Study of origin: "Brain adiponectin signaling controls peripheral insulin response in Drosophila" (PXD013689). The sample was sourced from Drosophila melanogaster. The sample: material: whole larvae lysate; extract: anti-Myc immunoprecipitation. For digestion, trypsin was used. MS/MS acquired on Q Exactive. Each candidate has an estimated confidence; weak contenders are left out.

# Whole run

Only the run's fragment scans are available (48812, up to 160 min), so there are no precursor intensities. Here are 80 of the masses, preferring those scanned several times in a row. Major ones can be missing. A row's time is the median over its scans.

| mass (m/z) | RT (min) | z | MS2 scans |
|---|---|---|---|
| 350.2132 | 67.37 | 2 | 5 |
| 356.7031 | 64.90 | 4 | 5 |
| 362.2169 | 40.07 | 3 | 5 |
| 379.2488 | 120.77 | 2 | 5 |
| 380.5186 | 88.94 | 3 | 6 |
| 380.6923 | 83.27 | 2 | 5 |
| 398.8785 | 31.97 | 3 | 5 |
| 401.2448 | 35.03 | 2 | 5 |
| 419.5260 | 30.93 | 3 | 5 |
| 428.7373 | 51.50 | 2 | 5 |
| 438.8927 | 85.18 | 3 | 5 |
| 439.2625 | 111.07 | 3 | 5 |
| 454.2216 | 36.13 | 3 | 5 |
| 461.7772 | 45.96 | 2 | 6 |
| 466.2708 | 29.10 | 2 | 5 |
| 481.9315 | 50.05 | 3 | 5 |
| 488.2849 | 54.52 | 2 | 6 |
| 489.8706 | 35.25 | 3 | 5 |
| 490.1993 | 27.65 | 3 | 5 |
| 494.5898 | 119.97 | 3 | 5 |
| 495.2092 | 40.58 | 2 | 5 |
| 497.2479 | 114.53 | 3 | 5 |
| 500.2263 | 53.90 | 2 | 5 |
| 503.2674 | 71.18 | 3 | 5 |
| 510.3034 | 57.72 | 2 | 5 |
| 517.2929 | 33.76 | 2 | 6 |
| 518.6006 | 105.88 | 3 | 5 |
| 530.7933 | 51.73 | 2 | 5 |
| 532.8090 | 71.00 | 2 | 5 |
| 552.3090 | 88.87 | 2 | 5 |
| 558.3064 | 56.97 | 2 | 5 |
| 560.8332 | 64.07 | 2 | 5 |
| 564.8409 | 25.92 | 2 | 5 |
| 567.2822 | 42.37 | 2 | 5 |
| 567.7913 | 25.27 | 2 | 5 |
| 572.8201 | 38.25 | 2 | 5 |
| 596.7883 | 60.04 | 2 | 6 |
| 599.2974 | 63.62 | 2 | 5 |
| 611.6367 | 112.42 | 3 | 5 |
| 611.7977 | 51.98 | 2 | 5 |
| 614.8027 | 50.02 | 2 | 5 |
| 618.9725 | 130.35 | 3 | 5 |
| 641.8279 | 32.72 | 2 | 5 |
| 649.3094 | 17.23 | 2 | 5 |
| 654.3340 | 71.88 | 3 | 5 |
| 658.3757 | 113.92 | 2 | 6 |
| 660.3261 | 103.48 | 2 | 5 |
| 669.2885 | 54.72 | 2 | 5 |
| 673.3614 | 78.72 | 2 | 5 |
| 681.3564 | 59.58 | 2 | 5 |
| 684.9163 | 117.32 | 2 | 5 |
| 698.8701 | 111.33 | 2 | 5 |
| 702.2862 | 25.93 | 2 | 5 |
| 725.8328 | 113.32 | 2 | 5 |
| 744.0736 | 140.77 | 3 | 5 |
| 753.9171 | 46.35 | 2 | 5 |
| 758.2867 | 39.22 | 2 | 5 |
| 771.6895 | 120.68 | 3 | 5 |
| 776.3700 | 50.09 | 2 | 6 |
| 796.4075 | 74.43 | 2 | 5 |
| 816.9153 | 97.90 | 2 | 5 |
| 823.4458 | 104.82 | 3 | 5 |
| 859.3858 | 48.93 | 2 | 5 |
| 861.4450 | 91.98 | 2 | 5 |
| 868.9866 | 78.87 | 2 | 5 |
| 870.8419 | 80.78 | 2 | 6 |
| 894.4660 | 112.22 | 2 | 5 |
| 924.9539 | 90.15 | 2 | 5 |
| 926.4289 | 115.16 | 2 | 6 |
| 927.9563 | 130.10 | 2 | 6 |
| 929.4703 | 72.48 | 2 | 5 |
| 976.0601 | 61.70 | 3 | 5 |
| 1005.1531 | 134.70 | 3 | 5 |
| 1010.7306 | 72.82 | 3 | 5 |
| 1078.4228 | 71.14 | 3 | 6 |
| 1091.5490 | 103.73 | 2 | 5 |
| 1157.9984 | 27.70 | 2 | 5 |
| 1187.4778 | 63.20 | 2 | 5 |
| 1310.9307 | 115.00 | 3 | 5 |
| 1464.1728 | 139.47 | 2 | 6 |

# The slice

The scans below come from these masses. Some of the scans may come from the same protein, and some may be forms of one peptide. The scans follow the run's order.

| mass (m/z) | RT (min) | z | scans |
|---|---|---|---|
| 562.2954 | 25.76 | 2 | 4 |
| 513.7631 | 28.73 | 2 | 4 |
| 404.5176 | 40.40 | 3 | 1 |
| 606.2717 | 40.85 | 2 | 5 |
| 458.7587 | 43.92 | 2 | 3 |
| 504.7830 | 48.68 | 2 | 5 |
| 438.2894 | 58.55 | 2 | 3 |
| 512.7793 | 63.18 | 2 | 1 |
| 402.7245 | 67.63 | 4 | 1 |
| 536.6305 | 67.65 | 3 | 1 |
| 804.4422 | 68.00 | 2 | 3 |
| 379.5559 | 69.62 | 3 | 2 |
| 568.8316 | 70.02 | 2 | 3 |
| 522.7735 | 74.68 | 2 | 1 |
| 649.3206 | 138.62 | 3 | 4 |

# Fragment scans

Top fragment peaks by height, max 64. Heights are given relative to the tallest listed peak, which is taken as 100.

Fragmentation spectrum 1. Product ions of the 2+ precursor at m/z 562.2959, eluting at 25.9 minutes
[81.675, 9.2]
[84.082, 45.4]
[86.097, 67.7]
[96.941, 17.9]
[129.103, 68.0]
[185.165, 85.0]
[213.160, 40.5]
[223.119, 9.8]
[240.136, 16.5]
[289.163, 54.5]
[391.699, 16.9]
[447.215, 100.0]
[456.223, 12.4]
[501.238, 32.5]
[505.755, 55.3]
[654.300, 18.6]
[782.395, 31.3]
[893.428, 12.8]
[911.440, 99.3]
Peaks accounted for: 84.082 imm K-17, 86.097 imm L/I, 185.165 a2, 213.160 b2, 289.163 y3, 391.699 y7^2, 447.215 y8-18^2, 456.223 y8^2, 501.238 y5, 505.755 y9^2, 654.300 y6, 782.395 y7, 893.428 y8-18, 911.440 y8
Putative peptide: LVEKH(ox)PDGGR
Estimated confidence: 0.70
Source protein: Small ribosomal subunit protein eS19A (RpS19a, P39018), if the peptide is right

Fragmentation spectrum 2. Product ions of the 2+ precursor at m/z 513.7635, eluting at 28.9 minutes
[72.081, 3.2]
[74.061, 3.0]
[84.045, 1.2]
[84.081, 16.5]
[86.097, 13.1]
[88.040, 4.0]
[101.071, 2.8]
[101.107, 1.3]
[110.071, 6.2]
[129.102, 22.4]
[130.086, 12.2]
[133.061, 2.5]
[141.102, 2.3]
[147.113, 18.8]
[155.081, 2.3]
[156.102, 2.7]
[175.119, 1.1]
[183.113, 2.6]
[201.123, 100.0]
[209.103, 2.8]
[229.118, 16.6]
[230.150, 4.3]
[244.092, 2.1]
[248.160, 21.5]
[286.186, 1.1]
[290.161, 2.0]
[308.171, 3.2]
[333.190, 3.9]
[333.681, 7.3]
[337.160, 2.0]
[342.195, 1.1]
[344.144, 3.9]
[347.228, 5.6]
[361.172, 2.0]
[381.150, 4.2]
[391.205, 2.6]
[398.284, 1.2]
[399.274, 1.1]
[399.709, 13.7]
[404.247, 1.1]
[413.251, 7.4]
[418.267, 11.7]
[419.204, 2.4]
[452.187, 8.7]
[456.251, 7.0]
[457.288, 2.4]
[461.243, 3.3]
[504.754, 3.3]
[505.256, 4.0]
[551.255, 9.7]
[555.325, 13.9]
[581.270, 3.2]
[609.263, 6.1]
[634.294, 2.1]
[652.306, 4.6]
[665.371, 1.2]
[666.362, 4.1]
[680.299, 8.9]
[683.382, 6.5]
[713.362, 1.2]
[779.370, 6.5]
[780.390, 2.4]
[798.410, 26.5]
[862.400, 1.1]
Peaks accounted for: 72.081 imm V, 74.061 imm T, 84.045 imm Q-17, 84.081 imm K-17, 86.097 imm L/I, 88.040 a1, 101.071 imm Q, 101.107 imm K, 110.071 imm H, 129.102 y1-18, 130.086 y1-17, 147.113 y1, 201.123 a2, 209.103 int. HA, 229.118 b2, 230.150 y2-18, 244.092 int. DQ, 248.160 y2, 308.171 int. HAV, 333.190 y6-18^2, 333.681 y6-17^2, 337.160 int. QHA, 342.195 y6^2, 344.144 b3, 347.228 y3, 381.150 int. DQH, 399.709 y7^2, 418.267 y4, 452.187 int. DQHA, 456.251 y8^2, 504.754 prec-18^2, 505.256 prec-17^2, 555.325 y5, 581.270 a5, 609.263 b5, 652.306 a6, 665.371 y6-18, 666.362 y6-17, 680.299 b6, 683.382 y6, 779.370 b7, 798.410 y7, 862.400 b8-18
Putative peptide: DIDQHAVTK
Estimated confidence: 0.99
Source protein: Small ribosomal subunit protein eS19A (RpS19a, P39018)

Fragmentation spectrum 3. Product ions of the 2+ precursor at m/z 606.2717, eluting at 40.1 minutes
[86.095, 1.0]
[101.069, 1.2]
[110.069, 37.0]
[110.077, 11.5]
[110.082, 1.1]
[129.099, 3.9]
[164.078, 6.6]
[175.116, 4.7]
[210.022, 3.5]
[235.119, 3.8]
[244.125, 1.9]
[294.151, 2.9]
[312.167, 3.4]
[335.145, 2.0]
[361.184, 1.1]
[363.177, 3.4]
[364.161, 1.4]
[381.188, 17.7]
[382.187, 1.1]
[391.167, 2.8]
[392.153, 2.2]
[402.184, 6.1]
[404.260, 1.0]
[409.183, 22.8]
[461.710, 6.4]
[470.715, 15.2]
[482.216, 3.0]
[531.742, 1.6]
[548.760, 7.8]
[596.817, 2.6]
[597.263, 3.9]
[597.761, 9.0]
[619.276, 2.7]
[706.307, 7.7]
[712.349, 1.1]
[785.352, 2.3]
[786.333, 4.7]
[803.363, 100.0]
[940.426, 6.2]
Peaks accounted for: 110.069 imm H, 175.116 y1, 235.119 int. HP, 244.125 a3, 335.145 y2, 381.188 a4, 391.167 b4-18, 392.153 b4-17, 402.184 y6^2, 409.183 b4, 461.710 y7-18^2, 470.715 y7^2, 482.216 y3, 548.760 y9^2, 597.263 prec-18^2, 597.761 prec-17^2, 619.276 y4, 706.307 y5, 785.352 y6-18, 786.333 y6-17, 803.363 y6, 940.426 y7
Putative peptide: N(deam)GVHPSHFC(cam)R
Estimated confidence: 0.99
Source protein: Small ribosomal subunit protein eS19A (RpS19a, P39018)

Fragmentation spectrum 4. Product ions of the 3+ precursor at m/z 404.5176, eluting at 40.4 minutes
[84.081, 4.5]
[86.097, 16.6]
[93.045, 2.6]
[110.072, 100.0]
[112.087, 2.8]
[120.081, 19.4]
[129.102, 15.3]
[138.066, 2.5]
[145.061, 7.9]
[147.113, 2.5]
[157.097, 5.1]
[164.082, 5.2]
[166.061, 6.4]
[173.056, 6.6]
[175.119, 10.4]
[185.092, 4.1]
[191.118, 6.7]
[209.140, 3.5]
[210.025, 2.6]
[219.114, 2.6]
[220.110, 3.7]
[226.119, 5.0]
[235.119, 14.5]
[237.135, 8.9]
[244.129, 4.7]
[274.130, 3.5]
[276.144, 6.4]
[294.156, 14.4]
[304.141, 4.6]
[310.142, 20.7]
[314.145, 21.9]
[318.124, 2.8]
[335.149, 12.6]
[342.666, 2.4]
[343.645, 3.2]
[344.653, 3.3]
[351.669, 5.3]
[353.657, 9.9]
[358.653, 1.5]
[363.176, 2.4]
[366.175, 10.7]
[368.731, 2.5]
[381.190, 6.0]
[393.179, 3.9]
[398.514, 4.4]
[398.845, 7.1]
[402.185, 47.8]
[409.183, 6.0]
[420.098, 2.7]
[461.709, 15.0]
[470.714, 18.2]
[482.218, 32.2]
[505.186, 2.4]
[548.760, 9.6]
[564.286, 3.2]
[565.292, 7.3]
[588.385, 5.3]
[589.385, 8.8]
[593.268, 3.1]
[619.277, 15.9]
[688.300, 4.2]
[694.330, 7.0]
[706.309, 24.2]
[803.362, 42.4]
The same neutral mass as scan 3, at another charge and at about the same time. The peaks in common include scan 3's y2, y3, y4, y5, y6, y6^2, y7^2 and y9^2.
Peaks accounted for: 110.072 imm H, 112.087 imm R-17, 120.081 imm F, 129.102 int. GV-28, 145.061 a2, 157.097 int. GV, 173.056 b2, 175.119 y1, 185.092 int. PS, 209.140 int. VH-28, 235.119 int. HP, 237.135 int. VH, 244.129 a3, 294.156 int. GVH, 310.142 y4^2, 314.145 y7^3, 318.124 y2-17, 335.149 y2, 344.653 y5-18^2, 353.657 y5^2, 366.175 y9^3, 381.190 a4, 393.179 y6-18^2, 398.514 prec-18^3, 398.845 prec-17^3, 402.185 y6^2, 409.183 b4, 461.709 y7-18^2, 470.714 y7^2, 482.218 y3, 548.760 y9^2, 593.268 b6, 619.277 y4, 688.300 y5-18, 706.309 y5, 803.362 y6
Putative peptide: N(deam)GVHPSHFC(cam)R
Estimated confidence: 0.99
Source protein: Small ribosomal subunit protein eS19A (RpS19a, P39018)

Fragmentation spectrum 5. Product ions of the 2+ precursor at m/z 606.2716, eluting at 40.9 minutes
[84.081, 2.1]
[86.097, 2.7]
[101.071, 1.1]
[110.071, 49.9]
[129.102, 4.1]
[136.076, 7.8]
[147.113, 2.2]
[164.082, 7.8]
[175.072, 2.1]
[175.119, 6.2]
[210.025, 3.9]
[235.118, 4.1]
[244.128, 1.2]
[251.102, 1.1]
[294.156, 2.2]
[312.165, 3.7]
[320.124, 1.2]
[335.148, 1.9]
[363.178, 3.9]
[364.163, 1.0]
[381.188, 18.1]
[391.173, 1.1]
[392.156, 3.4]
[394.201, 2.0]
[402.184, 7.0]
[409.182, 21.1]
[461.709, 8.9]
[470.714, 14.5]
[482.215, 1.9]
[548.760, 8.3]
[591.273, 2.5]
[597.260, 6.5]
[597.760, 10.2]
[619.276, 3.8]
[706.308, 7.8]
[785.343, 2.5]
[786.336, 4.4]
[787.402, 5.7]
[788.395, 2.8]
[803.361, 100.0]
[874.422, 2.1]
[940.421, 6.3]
The same precursor as scan 3. Shared peaks include that scan's y3, y4, y5, y6, y6^2, y7, y7^2 and y9^2.
Peaks accounted for: 110.071 imm H, 175.119 y1, 235.118 int. HP, 244.128 a3, 294.156 int. GVH, 335.148 y2, 381.188 a4, 391.173 b4-18, 392.156 b4-17, 402.184 y6^2, 409.182 b4, 461.709 y7-18^2, 470.714 y7^2, 482.215 y3, 548.760 y9^2, 597.260 prec-18^2, 597.760 prec-17^2, 619.276 y4, 706.308 y5, 785.343 y6-18, 786.336 y6-17, 803.361 y6, 940.421 y7
Putative peptide: N(deam)GVHPSHFC(cam)R
Estimated confidence: 0.99
Source protein: Small ribosomal subunit protein eS19A (RpS19a, P39018)

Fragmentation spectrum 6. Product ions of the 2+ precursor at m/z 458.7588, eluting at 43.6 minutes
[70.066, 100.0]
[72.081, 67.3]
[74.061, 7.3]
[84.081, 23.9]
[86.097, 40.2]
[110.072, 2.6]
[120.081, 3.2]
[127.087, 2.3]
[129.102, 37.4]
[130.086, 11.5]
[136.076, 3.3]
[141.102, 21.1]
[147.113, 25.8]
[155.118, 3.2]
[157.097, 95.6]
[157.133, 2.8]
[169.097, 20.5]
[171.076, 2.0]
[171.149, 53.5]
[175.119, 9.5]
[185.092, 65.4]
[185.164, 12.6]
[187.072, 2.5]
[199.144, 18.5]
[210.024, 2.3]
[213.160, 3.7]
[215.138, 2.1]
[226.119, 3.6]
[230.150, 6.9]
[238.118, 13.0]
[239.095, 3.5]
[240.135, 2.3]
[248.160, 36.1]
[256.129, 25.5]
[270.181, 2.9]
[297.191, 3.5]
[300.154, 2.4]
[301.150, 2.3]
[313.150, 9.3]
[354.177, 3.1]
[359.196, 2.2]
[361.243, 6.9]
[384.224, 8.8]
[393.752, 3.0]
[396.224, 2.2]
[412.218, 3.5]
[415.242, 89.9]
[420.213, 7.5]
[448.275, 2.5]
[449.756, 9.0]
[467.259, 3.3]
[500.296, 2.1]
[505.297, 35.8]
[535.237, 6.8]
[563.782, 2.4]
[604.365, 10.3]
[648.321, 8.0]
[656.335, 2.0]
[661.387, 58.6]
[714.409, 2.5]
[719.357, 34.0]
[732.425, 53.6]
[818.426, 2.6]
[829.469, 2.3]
Peaks accounted for: 70.066 imm P, 72.081 imm V, 74.061 imm T, 84.081 imm K-17, 86.097 imm L/I, 129.102 y1-18, 130.086 y1-17, 141.102 int. PA-28, 147.113 y1, 157.097 a2, 169.097 int. PA, 185.092 b2, 215.138 int. IT, 226.119 int. PAG, 230.150 y2-18, 238.118 b3-18, 248.160 y2, 256.129 b3, 301.150 int. GVGS, 313.150 b4, 361.243 y3, 384.224 a5, 412.218 b5, 415.242 y9^2, 448.275 y4, 449.756 prec-18^2, 505.297 y5, 604.365 y6, 661.387 y7, 714.409 y8-18, 732.425 y8, 829.469 y9
Putative peptide: SPAGVGSITK
Estimated confidence: 0.99
Source protein: Small ribosomal subunit protein eS19A (RpS19a, P39018)
Probable co-eluting peptide: VVALDGDTK [z=2] - 199.144 b2, 270.181 b3, 535.237 y5, 648.321 y6, 719.357 y7, 818.426 y8

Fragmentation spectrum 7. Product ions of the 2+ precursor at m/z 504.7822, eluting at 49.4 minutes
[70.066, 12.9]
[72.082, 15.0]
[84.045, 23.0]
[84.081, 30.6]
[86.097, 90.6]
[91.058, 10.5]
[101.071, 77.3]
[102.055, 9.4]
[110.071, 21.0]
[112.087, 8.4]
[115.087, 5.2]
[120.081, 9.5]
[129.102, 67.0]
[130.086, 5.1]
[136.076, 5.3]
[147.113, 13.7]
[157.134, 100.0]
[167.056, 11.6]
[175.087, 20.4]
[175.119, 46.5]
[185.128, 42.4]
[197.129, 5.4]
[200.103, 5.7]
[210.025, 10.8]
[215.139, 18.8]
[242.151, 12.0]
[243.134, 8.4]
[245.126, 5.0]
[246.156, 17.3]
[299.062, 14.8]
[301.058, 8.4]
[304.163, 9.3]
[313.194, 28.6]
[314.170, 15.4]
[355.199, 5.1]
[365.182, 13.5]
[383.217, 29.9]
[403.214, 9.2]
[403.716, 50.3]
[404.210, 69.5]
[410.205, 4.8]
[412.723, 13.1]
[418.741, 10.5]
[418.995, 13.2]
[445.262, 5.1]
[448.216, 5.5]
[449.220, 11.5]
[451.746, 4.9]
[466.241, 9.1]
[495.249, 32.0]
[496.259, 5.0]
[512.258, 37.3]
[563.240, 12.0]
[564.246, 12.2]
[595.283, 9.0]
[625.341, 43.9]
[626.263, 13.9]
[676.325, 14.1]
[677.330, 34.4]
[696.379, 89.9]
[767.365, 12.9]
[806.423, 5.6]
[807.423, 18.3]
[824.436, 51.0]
Peaks accounted for: 84.045 imm E-18, 86.097 imm L/I, 101.071 imm Q, 102.055 imm E, 110.071 imm H, 112.087 imm R-17, 157.134 a2, 175.119 y1, 185.128 b2, 200.103 int. QA, 215.139 int. LE-28, 242.151 int. LQ, 243.134 int. LE, 246.156 y2, 314.170 int. ALE, 383.217 y3, 403.716 y7-18^2, 404.210 y7-17^2, 412.723 y7^2, 512.258 y4, 625.341 y5, 696.379 y6, 806.423 y7-18, 824.436 y7
Putative peptide: ALQALEHAR
Estimated confidence: 0.99
Source protein: Small ribosomal subunit protein eS19A (RpS19a, P39018)

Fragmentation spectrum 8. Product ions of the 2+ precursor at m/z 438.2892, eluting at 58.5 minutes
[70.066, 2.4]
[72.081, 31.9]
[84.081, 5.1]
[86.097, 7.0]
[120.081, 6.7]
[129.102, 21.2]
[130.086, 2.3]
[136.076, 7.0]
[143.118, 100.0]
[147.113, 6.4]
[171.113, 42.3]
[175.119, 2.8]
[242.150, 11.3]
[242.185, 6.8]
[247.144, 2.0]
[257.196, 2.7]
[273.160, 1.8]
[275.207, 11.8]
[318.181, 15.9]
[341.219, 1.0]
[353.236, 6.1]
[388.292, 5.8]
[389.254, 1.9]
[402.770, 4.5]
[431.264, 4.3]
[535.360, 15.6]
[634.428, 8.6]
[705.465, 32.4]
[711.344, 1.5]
Peaks accounted for: 72.081 imm V, 84.081 imm K-17, 86.097 imm L/I, 120.081 imm F, 129.102 y1-18, 130.086 y1-17, 143.118 a2, 147.113 y1, 171.113 b2, 242.150 b3, 242.185 int. LK, 247.144 int. VF, 257.196 y2-18, 275.207 y2, 318.181 int. AVF, 341.219 b4, 353.236 y6^2, 388.292 y3, 389.254 int. FLK, 402.770 y7^2, 431.264 int. AVFL, 535.360 y4, 634.428 y5, 705.465 y6
Putative peptide: AVAVFLKK
Estimated confidence: 0.99
Source protein: Small ribosomal subunit protein eS19A (RpS19a, P39018)

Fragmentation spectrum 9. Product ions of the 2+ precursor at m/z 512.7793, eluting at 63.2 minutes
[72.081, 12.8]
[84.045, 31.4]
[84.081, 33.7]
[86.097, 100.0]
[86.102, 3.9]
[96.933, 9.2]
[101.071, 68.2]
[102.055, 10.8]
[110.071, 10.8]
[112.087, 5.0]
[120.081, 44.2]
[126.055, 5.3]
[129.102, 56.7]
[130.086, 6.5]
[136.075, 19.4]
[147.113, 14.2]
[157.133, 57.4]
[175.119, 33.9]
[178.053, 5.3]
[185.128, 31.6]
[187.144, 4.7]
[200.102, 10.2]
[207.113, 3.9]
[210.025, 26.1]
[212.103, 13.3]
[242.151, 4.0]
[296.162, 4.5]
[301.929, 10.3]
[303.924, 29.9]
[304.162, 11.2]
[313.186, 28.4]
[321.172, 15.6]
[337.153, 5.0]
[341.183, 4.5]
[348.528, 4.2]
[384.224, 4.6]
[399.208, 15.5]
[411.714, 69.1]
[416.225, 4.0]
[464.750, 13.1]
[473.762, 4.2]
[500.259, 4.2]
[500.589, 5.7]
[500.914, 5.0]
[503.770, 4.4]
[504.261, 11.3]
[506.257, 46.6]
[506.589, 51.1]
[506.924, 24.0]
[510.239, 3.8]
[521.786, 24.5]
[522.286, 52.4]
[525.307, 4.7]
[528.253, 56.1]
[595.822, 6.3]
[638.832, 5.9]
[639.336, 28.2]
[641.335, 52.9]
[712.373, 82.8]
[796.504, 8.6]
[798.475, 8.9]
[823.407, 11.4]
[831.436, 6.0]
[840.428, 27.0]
Relative to scan 7, the neutral mass is about 15.99 Da heavier. Shared peaks include scan 7's b2 and y1. Moved by the same mass: scan 7's y3 to 399.208, y4 to 528.253, y5 to 641.335, y6 to 712.373, y7 to 840.428.
Peaks accounted for: 84.045 imm E-18, 86.097 imm L/I, 101.071 imm Q, 102.055 imm E, 110.071 imm H, 112.087 imm R-17, 157.133 a2, 175.119 y1, 185.128 b2, 200.102 int. QA, 242.151 int. LQ, 296.162 b3-17, 313.186 b3, 321.172 y5^2, 384.224 b4, 399.208 y3, 411.714 y7-18^2, 503.770 prec-18^2, 510.239 y4-18, 528.253 y4, 641.335 y5, 712.373 y6, 823.407 y7-17, 840.428 y7
Putative peptide: ALQALEH(ox)AR
Estimated confidence: 0.75
Source protein: Small ribosomal subunit protein eS19A (RpS19a, P39018), if the peptide is right

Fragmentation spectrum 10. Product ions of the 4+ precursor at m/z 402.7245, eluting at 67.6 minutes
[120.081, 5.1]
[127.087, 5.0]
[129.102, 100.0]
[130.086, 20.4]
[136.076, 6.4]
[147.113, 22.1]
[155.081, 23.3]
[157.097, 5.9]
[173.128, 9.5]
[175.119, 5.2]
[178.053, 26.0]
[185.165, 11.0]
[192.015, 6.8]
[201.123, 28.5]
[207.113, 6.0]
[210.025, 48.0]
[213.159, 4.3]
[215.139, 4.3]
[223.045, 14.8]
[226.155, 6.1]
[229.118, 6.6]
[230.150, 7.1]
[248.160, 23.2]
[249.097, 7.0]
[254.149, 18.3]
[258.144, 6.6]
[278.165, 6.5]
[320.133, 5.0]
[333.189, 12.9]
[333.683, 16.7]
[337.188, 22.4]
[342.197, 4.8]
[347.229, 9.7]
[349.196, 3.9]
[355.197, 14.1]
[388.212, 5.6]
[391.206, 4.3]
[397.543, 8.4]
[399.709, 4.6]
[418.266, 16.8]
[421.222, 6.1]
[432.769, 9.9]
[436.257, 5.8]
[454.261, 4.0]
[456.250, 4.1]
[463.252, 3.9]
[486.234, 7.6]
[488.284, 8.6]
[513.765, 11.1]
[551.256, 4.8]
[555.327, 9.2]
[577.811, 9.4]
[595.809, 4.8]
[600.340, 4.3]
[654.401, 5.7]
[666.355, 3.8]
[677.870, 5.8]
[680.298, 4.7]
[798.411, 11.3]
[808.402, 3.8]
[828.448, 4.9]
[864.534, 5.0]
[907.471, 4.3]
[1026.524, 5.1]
Against scan 2, the neutral mass is about 581.36 Da heavier. The peaks in common include scan 2's y2, y3, y4, y5, y6^2, y7, y7^2 and y8^2.
Peaks accounted for: 127.087 a2, 129.102 y1-18, 130.086 y1-17, 147.113 y1, 155.081 b2, 157.097 int. GV, 201.123 y4-17^2, 226.155 a3, 229.118 int. DI, 230.150 y2-18, 248.160 y2, 254.149 b3, 258.144 int. GVT, 278.165 y5^2, 333.189 y6-18^2, 333.683 y6-17^2, 337.188 b4-18, 342.197 y6^2, 347.229 y3, 349.196 b7^2, 355.197 b4, 397.543 b11^3, 399.709 y7^2, 418.266 y4, 421.222 b12^3, 436.257 b5-18, 454.261 b5, 456.250 y8^2, 463.252 b9^2, 513.765 y9^2, 555.327 y5, 577.811 y10^2, 595.809 b11^2, 666.355 y6-17, 677.870 y12^2, 798.411 y7, 1026.524 y9
Putative peptide: PGVTVKDIDQHAVTK
Estimated confidence: 0.99
Source protein: Small ribosomal subunit protein eS19A (RpS19a, P39018)

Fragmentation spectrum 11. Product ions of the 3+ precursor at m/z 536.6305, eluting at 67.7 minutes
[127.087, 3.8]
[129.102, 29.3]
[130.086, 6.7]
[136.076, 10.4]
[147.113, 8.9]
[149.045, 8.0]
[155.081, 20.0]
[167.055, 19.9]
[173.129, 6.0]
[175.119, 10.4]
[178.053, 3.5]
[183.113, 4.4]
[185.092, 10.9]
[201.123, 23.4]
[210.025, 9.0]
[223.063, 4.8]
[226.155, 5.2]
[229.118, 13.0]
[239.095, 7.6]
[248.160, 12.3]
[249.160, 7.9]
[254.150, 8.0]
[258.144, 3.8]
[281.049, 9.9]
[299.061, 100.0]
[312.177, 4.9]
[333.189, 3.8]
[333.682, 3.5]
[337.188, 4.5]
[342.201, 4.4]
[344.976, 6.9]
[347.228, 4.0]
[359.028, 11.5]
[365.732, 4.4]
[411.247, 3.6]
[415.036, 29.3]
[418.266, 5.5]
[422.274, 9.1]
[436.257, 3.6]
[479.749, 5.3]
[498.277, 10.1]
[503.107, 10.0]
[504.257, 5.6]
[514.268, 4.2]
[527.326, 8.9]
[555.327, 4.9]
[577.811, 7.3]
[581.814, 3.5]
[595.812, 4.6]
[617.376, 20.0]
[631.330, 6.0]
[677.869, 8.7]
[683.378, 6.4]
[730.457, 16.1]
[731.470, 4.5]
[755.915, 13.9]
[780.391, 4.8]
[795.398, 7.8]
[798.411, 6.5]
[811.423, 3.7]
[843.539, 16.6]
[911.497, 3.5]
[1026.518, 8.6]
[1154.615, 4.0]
The same neutral mass as scan 10, in a different charge state and at about the same time. Recurring here: scan 10's y2, y3, y4, y5, y7, y9, y10^2 and y12^2.
Peaks accounted for: 127.087 a2, 129.102 y1-18, 130.086 y1-17, 147.113 y1, 155.081 b2, 201.123 y4-17^2, 226.155 a3, 248.160 y2, 254.150 b3, 258.144 int. GVT, 333.189 y6-18^2, 333.682 y6-17^2, 337.188 b4-18, 347.228 y3, 418.266 y4, 436.257 b5-18, 555.327 y5, 577.811 y10^2, 595.812 b11^2, 631.330 b12^2, 677.869 y12^2, 683.378 y6, 755.915 y14^2, 798.411 y7, 911.497 y8, 1026.518 y9, 1154.615 y10
Putative peptide: PGVTVKDIDQHAVTK
Estimated confidence: 0.99
Source protein: Small ribosomal subunit protein eS19A (RpS19a, P39018)

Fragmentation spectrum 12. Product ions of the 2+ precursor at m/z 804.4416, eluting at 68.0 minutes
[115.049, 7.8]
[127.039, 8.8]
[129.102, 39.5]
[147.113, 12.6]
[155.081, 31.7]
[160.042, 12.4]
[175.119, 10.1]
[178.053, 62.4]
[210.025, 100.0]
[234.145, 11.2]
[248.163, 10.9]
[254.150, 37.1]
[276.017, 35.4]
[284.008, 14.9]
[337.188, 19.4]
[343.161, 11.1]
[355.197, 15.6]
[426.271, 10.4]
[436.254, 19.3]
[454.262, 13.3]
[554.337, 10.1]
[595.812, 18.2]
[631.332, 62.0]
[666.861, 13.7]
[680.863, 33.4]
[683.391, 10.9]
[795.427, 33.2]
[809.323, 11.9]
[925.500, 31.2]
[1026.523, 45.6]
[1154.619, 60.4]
Same neutral mass as scan 10, at another charge and at about the same time. Shared peaks include that scan's b2, b3, b4, b5, b11^2, y1, y2 and y9.
Peaks accounted for: 129.102 y1-18, 147.113 y1, 155.081 b2, 248.163 y2, 254.150 b3, 337.188 b4-18, 355.197 b4, 426.271 a5, 436.254 b5-18, 454.262 b5, 595.812 b11^2, 631.332 b12^2, 680.863 b13^2, 683.391 y6, 925.500 b9, 1026.523 y9, 1154.619 y10
Putative peptide: PGVTVKDIDQHAVTK
Estimated confidence: 0.99
Source protein: Small ribosomal subunit protein eS19A (RpS19a, P39018)

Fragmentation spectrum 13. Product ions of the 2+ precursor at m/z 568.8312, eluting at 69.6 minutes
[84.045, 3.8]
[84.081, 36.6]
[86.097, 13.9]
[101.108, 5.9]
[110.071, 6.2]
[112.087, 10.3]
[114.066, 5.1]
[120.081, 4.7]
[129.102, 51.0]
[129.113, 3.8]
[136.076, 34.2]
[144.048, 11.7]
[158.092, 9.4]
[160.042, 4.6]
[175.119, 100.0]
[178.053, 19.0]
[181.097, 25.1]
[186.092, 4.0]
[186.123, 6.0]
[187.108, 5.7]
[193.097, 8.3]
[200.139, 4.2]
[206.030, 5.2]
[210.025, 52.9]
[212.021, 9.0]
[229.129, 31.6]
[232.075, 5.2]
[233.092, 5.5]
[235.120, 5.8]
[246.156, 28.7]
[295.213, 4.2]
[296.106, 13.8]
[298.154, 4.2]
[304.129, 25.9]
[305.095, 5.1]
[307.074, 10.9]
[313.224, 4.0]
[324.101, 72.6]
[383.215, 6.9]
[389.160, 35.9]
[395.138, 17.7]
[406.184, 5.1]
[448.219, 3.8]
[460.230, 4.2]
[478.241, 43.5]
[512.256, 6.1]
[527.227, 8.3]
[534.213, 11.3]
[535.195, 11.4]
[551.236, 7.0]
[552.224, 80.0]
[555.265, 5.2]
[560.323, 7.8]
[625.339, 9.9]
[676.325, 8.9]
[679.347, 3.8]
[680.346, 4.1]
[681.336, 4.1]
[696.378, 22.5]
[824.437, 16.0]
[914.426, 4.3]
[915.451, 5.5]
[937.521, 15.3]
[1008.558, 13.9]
Compared with scan 7, this peptide measures about 128.10 Da heavier. Shared peaks include that scan's y1, y2, y3, y4, y5, y6 and y7. Shifted by that mass: scan 7's b2 to 313.224 (b3 here).
Peaks accounted for: 84.045 imm E-18, 84.081 imm K-17, 86.097 imm L/I, 101.108 a1, 110.071 imm H, 112.087 imm R-17, 129.113 imm R, 158.092 y1-17, 175.119 y1, 200.139 b2, 229.129 y2-17, 246.156 y2, 295.213 b3-18, 313.224 b3, 383.215 y3, 512.256 y4, 625.339 y5, 679.347 y6-17, 696.378 y6, 824.437 y7, 937.521 y8, 1008.558 y9
Putative peptide: KALQALEHAR
Estimated confidence: 0.99
Source protein: Small ribosomal subunit protein eS19A (RpS19a, P39018)

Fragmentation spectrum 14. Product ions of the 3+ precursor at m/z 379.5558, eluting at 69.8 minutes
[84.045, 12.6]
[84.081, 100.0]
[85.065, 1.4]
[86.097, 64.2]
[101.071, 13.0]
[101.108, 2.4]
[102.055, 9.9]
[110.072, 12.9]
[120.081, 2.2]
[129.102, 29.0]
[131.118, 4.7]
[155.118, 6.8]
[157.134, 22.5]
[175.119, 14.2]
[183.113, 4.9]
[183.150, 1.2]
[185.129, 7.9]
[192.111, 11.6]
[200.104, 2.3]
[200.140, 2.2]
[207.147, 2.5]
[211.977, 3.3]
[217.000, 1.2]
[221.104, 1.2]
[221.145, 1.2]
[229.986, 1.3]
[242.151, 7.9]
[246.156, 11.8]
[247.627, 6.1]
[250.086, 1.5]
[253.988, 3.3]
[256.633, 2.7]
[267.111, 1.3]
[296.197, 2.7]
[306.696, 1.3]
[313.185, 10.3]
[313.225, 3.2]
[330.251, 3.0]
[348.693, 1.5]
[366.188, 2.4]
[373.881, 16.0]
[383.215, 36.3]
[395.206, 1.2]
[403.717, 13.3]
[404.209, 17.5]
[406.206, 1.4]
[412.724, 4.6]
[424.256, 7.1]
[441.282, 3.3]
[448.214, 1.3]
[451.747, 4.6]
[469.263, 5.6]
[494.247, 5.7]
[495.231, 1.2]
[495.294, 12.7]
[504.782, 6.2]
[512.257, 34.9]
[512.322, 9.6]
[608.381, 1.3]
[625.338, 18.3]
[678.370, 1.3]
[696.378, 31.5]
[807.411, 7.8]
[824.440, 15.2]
The same neutral mass as scan 13, at another charge and at about the same time. Shared peaks include scan 13's b3, y1, y2, y3, y4, y5, y6 and y7.
Peaks accounted for: 84.045 imm E-18, 84.081 imm K-17, 86.097 imm L/I, 101.071 imm Q, 101.108 a1, 102.055 imm E, 110.072 imm H, 157.134 int. AL-28, 175.119 y1, 183.113 b2-17, 185.129 int. AL, 192.111 y3^2, 200.104 int. QA, 200.140 b2, 221.145 b4^2, 242.151 int. LQ, 246.156 y2, 247.627 y4-18^2, 256.633 y4^2, 267.111 int. EH, 296.197 b3-17, 313.185 int. ALQ, 313.225 b3, 348.693 y6^2, 366.188 y3-17, 373.881 prec-17^3, 383.215 y3, 403.717 y7-18^2, 404.209 y7-17^2, 412.724 y7^2, 424.256 b4-17, 441.282 b4, 469.263 y8^2, 494.247 y4-18, 495.231 y4-17, 495.294 b5-17, 504.782 y9^2, 512.257 y4, 512.322 b5, 608.381 b6-17, 625.338 y5, 678.370 y6-18, 696.378 y6, 807.411 y7-17, 824.440 y7
Putative peptide: KALQALEHAR
Estimated confidence: 0.99
Source protein: Small ribosomal subunit protein eS19A (RpS19a, P39018)

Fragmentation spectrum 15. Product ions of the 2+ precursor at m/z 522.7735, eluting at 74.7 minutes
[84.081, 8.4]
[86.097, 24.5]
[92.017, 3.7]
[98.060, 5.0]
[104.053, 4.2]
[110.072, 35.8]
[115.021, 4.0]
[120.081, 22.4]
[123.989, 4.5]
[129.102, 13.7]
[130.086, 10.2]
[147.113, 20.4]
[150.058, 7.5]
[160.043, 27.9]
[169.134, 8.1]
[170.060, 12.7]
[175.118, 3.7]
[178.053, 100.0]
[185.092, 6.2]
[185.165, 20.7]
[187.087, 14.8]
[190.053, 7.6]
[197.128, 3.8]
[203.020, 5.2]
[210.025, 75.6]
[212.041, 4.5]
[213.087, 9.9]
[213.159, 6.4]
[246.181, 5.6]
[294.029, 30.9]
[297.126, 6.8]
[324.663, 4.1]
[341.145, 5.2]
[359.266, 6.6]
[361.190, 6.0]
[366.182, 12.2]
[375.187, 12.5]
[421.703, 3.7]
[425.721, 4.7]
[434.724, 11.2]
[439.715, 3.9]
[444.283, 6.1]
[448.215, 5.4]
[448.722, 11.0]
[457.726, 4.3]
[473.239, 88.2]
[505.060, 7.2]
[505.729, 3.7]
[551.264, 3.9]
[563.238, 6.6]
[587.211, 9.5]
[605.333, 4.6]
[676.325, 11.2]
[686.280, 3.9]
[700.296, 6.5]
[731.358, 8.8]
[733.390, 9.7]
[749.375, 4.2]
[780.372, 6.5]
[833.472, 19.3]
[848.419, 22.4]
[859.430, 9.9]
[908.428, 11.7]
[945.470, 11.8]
Peaks accounted for: 84.081 imm K-17, 86.097 imm L/I, 104.053 imm M, 129.102 y1-18, 130.086 y1-17, 147.113 y1, 169.134 a2, 197.128 b2, 246.181 y2, 341.145 int. PDQ, 359.266 y3, 473.239 y8^2, 587.211 int. PDQMD, 605.333 y5, 686.280 b6, 700.296 int. PDQMDI, 733.390 y6, 848.419 y7, 945.470 y8
Putative peptide: VPDQMDIVK
Estimated confidence: 0.99
Source protein: Small ribosomal subunit protein eS19A (RpS19a, P39018)

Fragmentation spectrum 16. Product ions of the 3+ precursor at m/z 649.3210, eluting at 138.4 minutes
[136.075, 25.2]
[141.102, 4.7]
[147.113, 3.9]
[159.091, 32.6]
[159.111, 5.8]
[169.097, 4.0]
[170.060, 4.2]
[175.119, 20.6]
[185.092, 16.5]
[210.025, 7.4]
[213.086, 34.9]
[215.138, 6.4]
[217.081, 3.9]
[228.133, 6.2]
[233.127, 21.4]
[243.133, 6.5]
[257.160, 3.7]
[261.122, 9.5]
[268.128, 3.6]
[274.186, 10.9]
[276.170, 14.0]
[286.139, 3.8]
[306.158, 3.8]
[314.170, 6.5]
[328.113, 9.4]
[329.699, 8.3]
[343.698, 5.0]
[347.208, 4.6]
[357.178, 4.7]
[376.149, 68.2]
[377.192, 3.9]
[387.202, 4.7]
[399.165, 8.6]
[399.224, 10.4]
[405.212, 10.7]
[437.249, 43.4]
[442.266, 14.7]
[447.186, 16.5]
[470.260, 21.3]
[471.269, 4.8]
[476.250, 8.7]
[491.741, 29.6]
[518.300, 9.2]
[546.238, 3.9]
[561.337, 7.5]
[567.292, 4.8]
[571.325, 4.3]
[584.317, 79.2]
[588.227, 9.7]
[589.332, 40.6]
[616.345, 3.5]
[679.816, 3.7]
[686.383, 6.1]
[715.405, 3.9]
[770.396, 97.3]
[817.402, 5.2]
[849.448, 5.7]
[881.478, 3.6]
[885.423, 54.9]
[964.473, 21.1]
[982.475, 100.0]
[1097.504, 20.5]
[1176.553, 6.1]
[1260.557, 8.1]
Peaks accounted for: 136.075 imm Y, 141.102 int. AP-28, 159.091 imm W, 169.097 int. AP, 175.119 y1, 185.092 int. DP-28, 213.086 int. DP, 215.138 int. EL-28, 233.127 int. PY-28, 243.133 int. EL, 257.160 y2-17, 261.122 int. PY, 274.186 y2, 276.170 b2, 314.170 int. ELA, 328.113 int. DPD, 343.698 b6^2, 376.149 int. PYD, 377.192 y5-17^2, 387.202 b3-18, 399.165 int. PDW, 405.212 b3, 437.249 y3, 442.266 int. KELA, 447.186 int. APYD, 491.741 y7^2, 518.300 b4, 561.337 a5, 567.292 y4-17, 571.325 b5-18, 584.317 y4, 588.227 int. PYDPD, 589.332 b5, 686.383 b6, 770.396 y5, 849.448 b7, 885.423 y6, 964.473 b8, 982.475 y7, 1097.504 y8, 1176.553 b10, 1260.557 y9
Putative peptide: FKELAPYDPDWFYVR
Estimated confidence: 0.99
Source protein: Small ribosomal subunit protein eS19A (RpS19a, P39018)

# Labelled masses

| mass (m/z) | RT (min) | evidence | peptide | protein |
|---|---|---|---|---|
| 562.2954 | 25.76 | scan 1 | LVEKH(ox)PDGGR (uncertain) | RpS19a, if the peptide is right |
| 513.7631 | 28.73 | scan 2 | DIDQHAVTK | RpS19a |
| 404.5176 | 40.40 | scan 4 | N(deam)GVHPSHFC(cam)R | RpS19a |
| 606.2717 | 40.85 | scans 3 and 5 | N(deam)GVHPSHFC(cam)R | RpS19a |
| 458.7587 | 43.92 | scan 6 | SPAGVGSITK | RpS19a |
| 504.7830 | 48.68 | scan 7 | ALQALEHAR | RpS19a |
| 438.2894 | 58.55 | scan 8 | AVAVFLKK | RpS19a |
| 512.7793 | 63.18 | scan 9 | ALQALEH(ox)AR (uncertain) | RpS19a, if the peptide is right |
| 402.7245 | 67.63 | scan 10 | PGVTVKDIDQHAVTK | RpS19a |
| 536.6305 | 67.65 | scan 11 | PGVTVKDIDQHAVTK | RpS19a |
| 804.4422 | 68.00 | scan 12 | PGVTVKDIDQHAVTK | RpS19a |
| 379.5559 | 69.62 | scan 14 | KALQALEHAR | RpS19a |
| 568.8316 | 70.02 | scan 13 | KALQALEHAR | RpS19a |
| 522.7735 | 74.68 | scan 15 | VPDQMDIVK | RpS19a |
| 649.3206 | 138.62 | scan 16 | FKELAPYDPDWFYVR | RpS19a |

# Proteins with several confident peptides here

- Scans 2, 3, 4, 5, 6, 7, 8, 10, 11, 12, 13, 14, 15 and 16: 9 peptides of Small ribosomal subunit protein eS19A (RpS19a, P39018). These scans cover residues 2-24, 30-38, 42-56, 68-77, 85-94 and 102-111 of its 156 residues. Scans 1 and 9 may belong here too.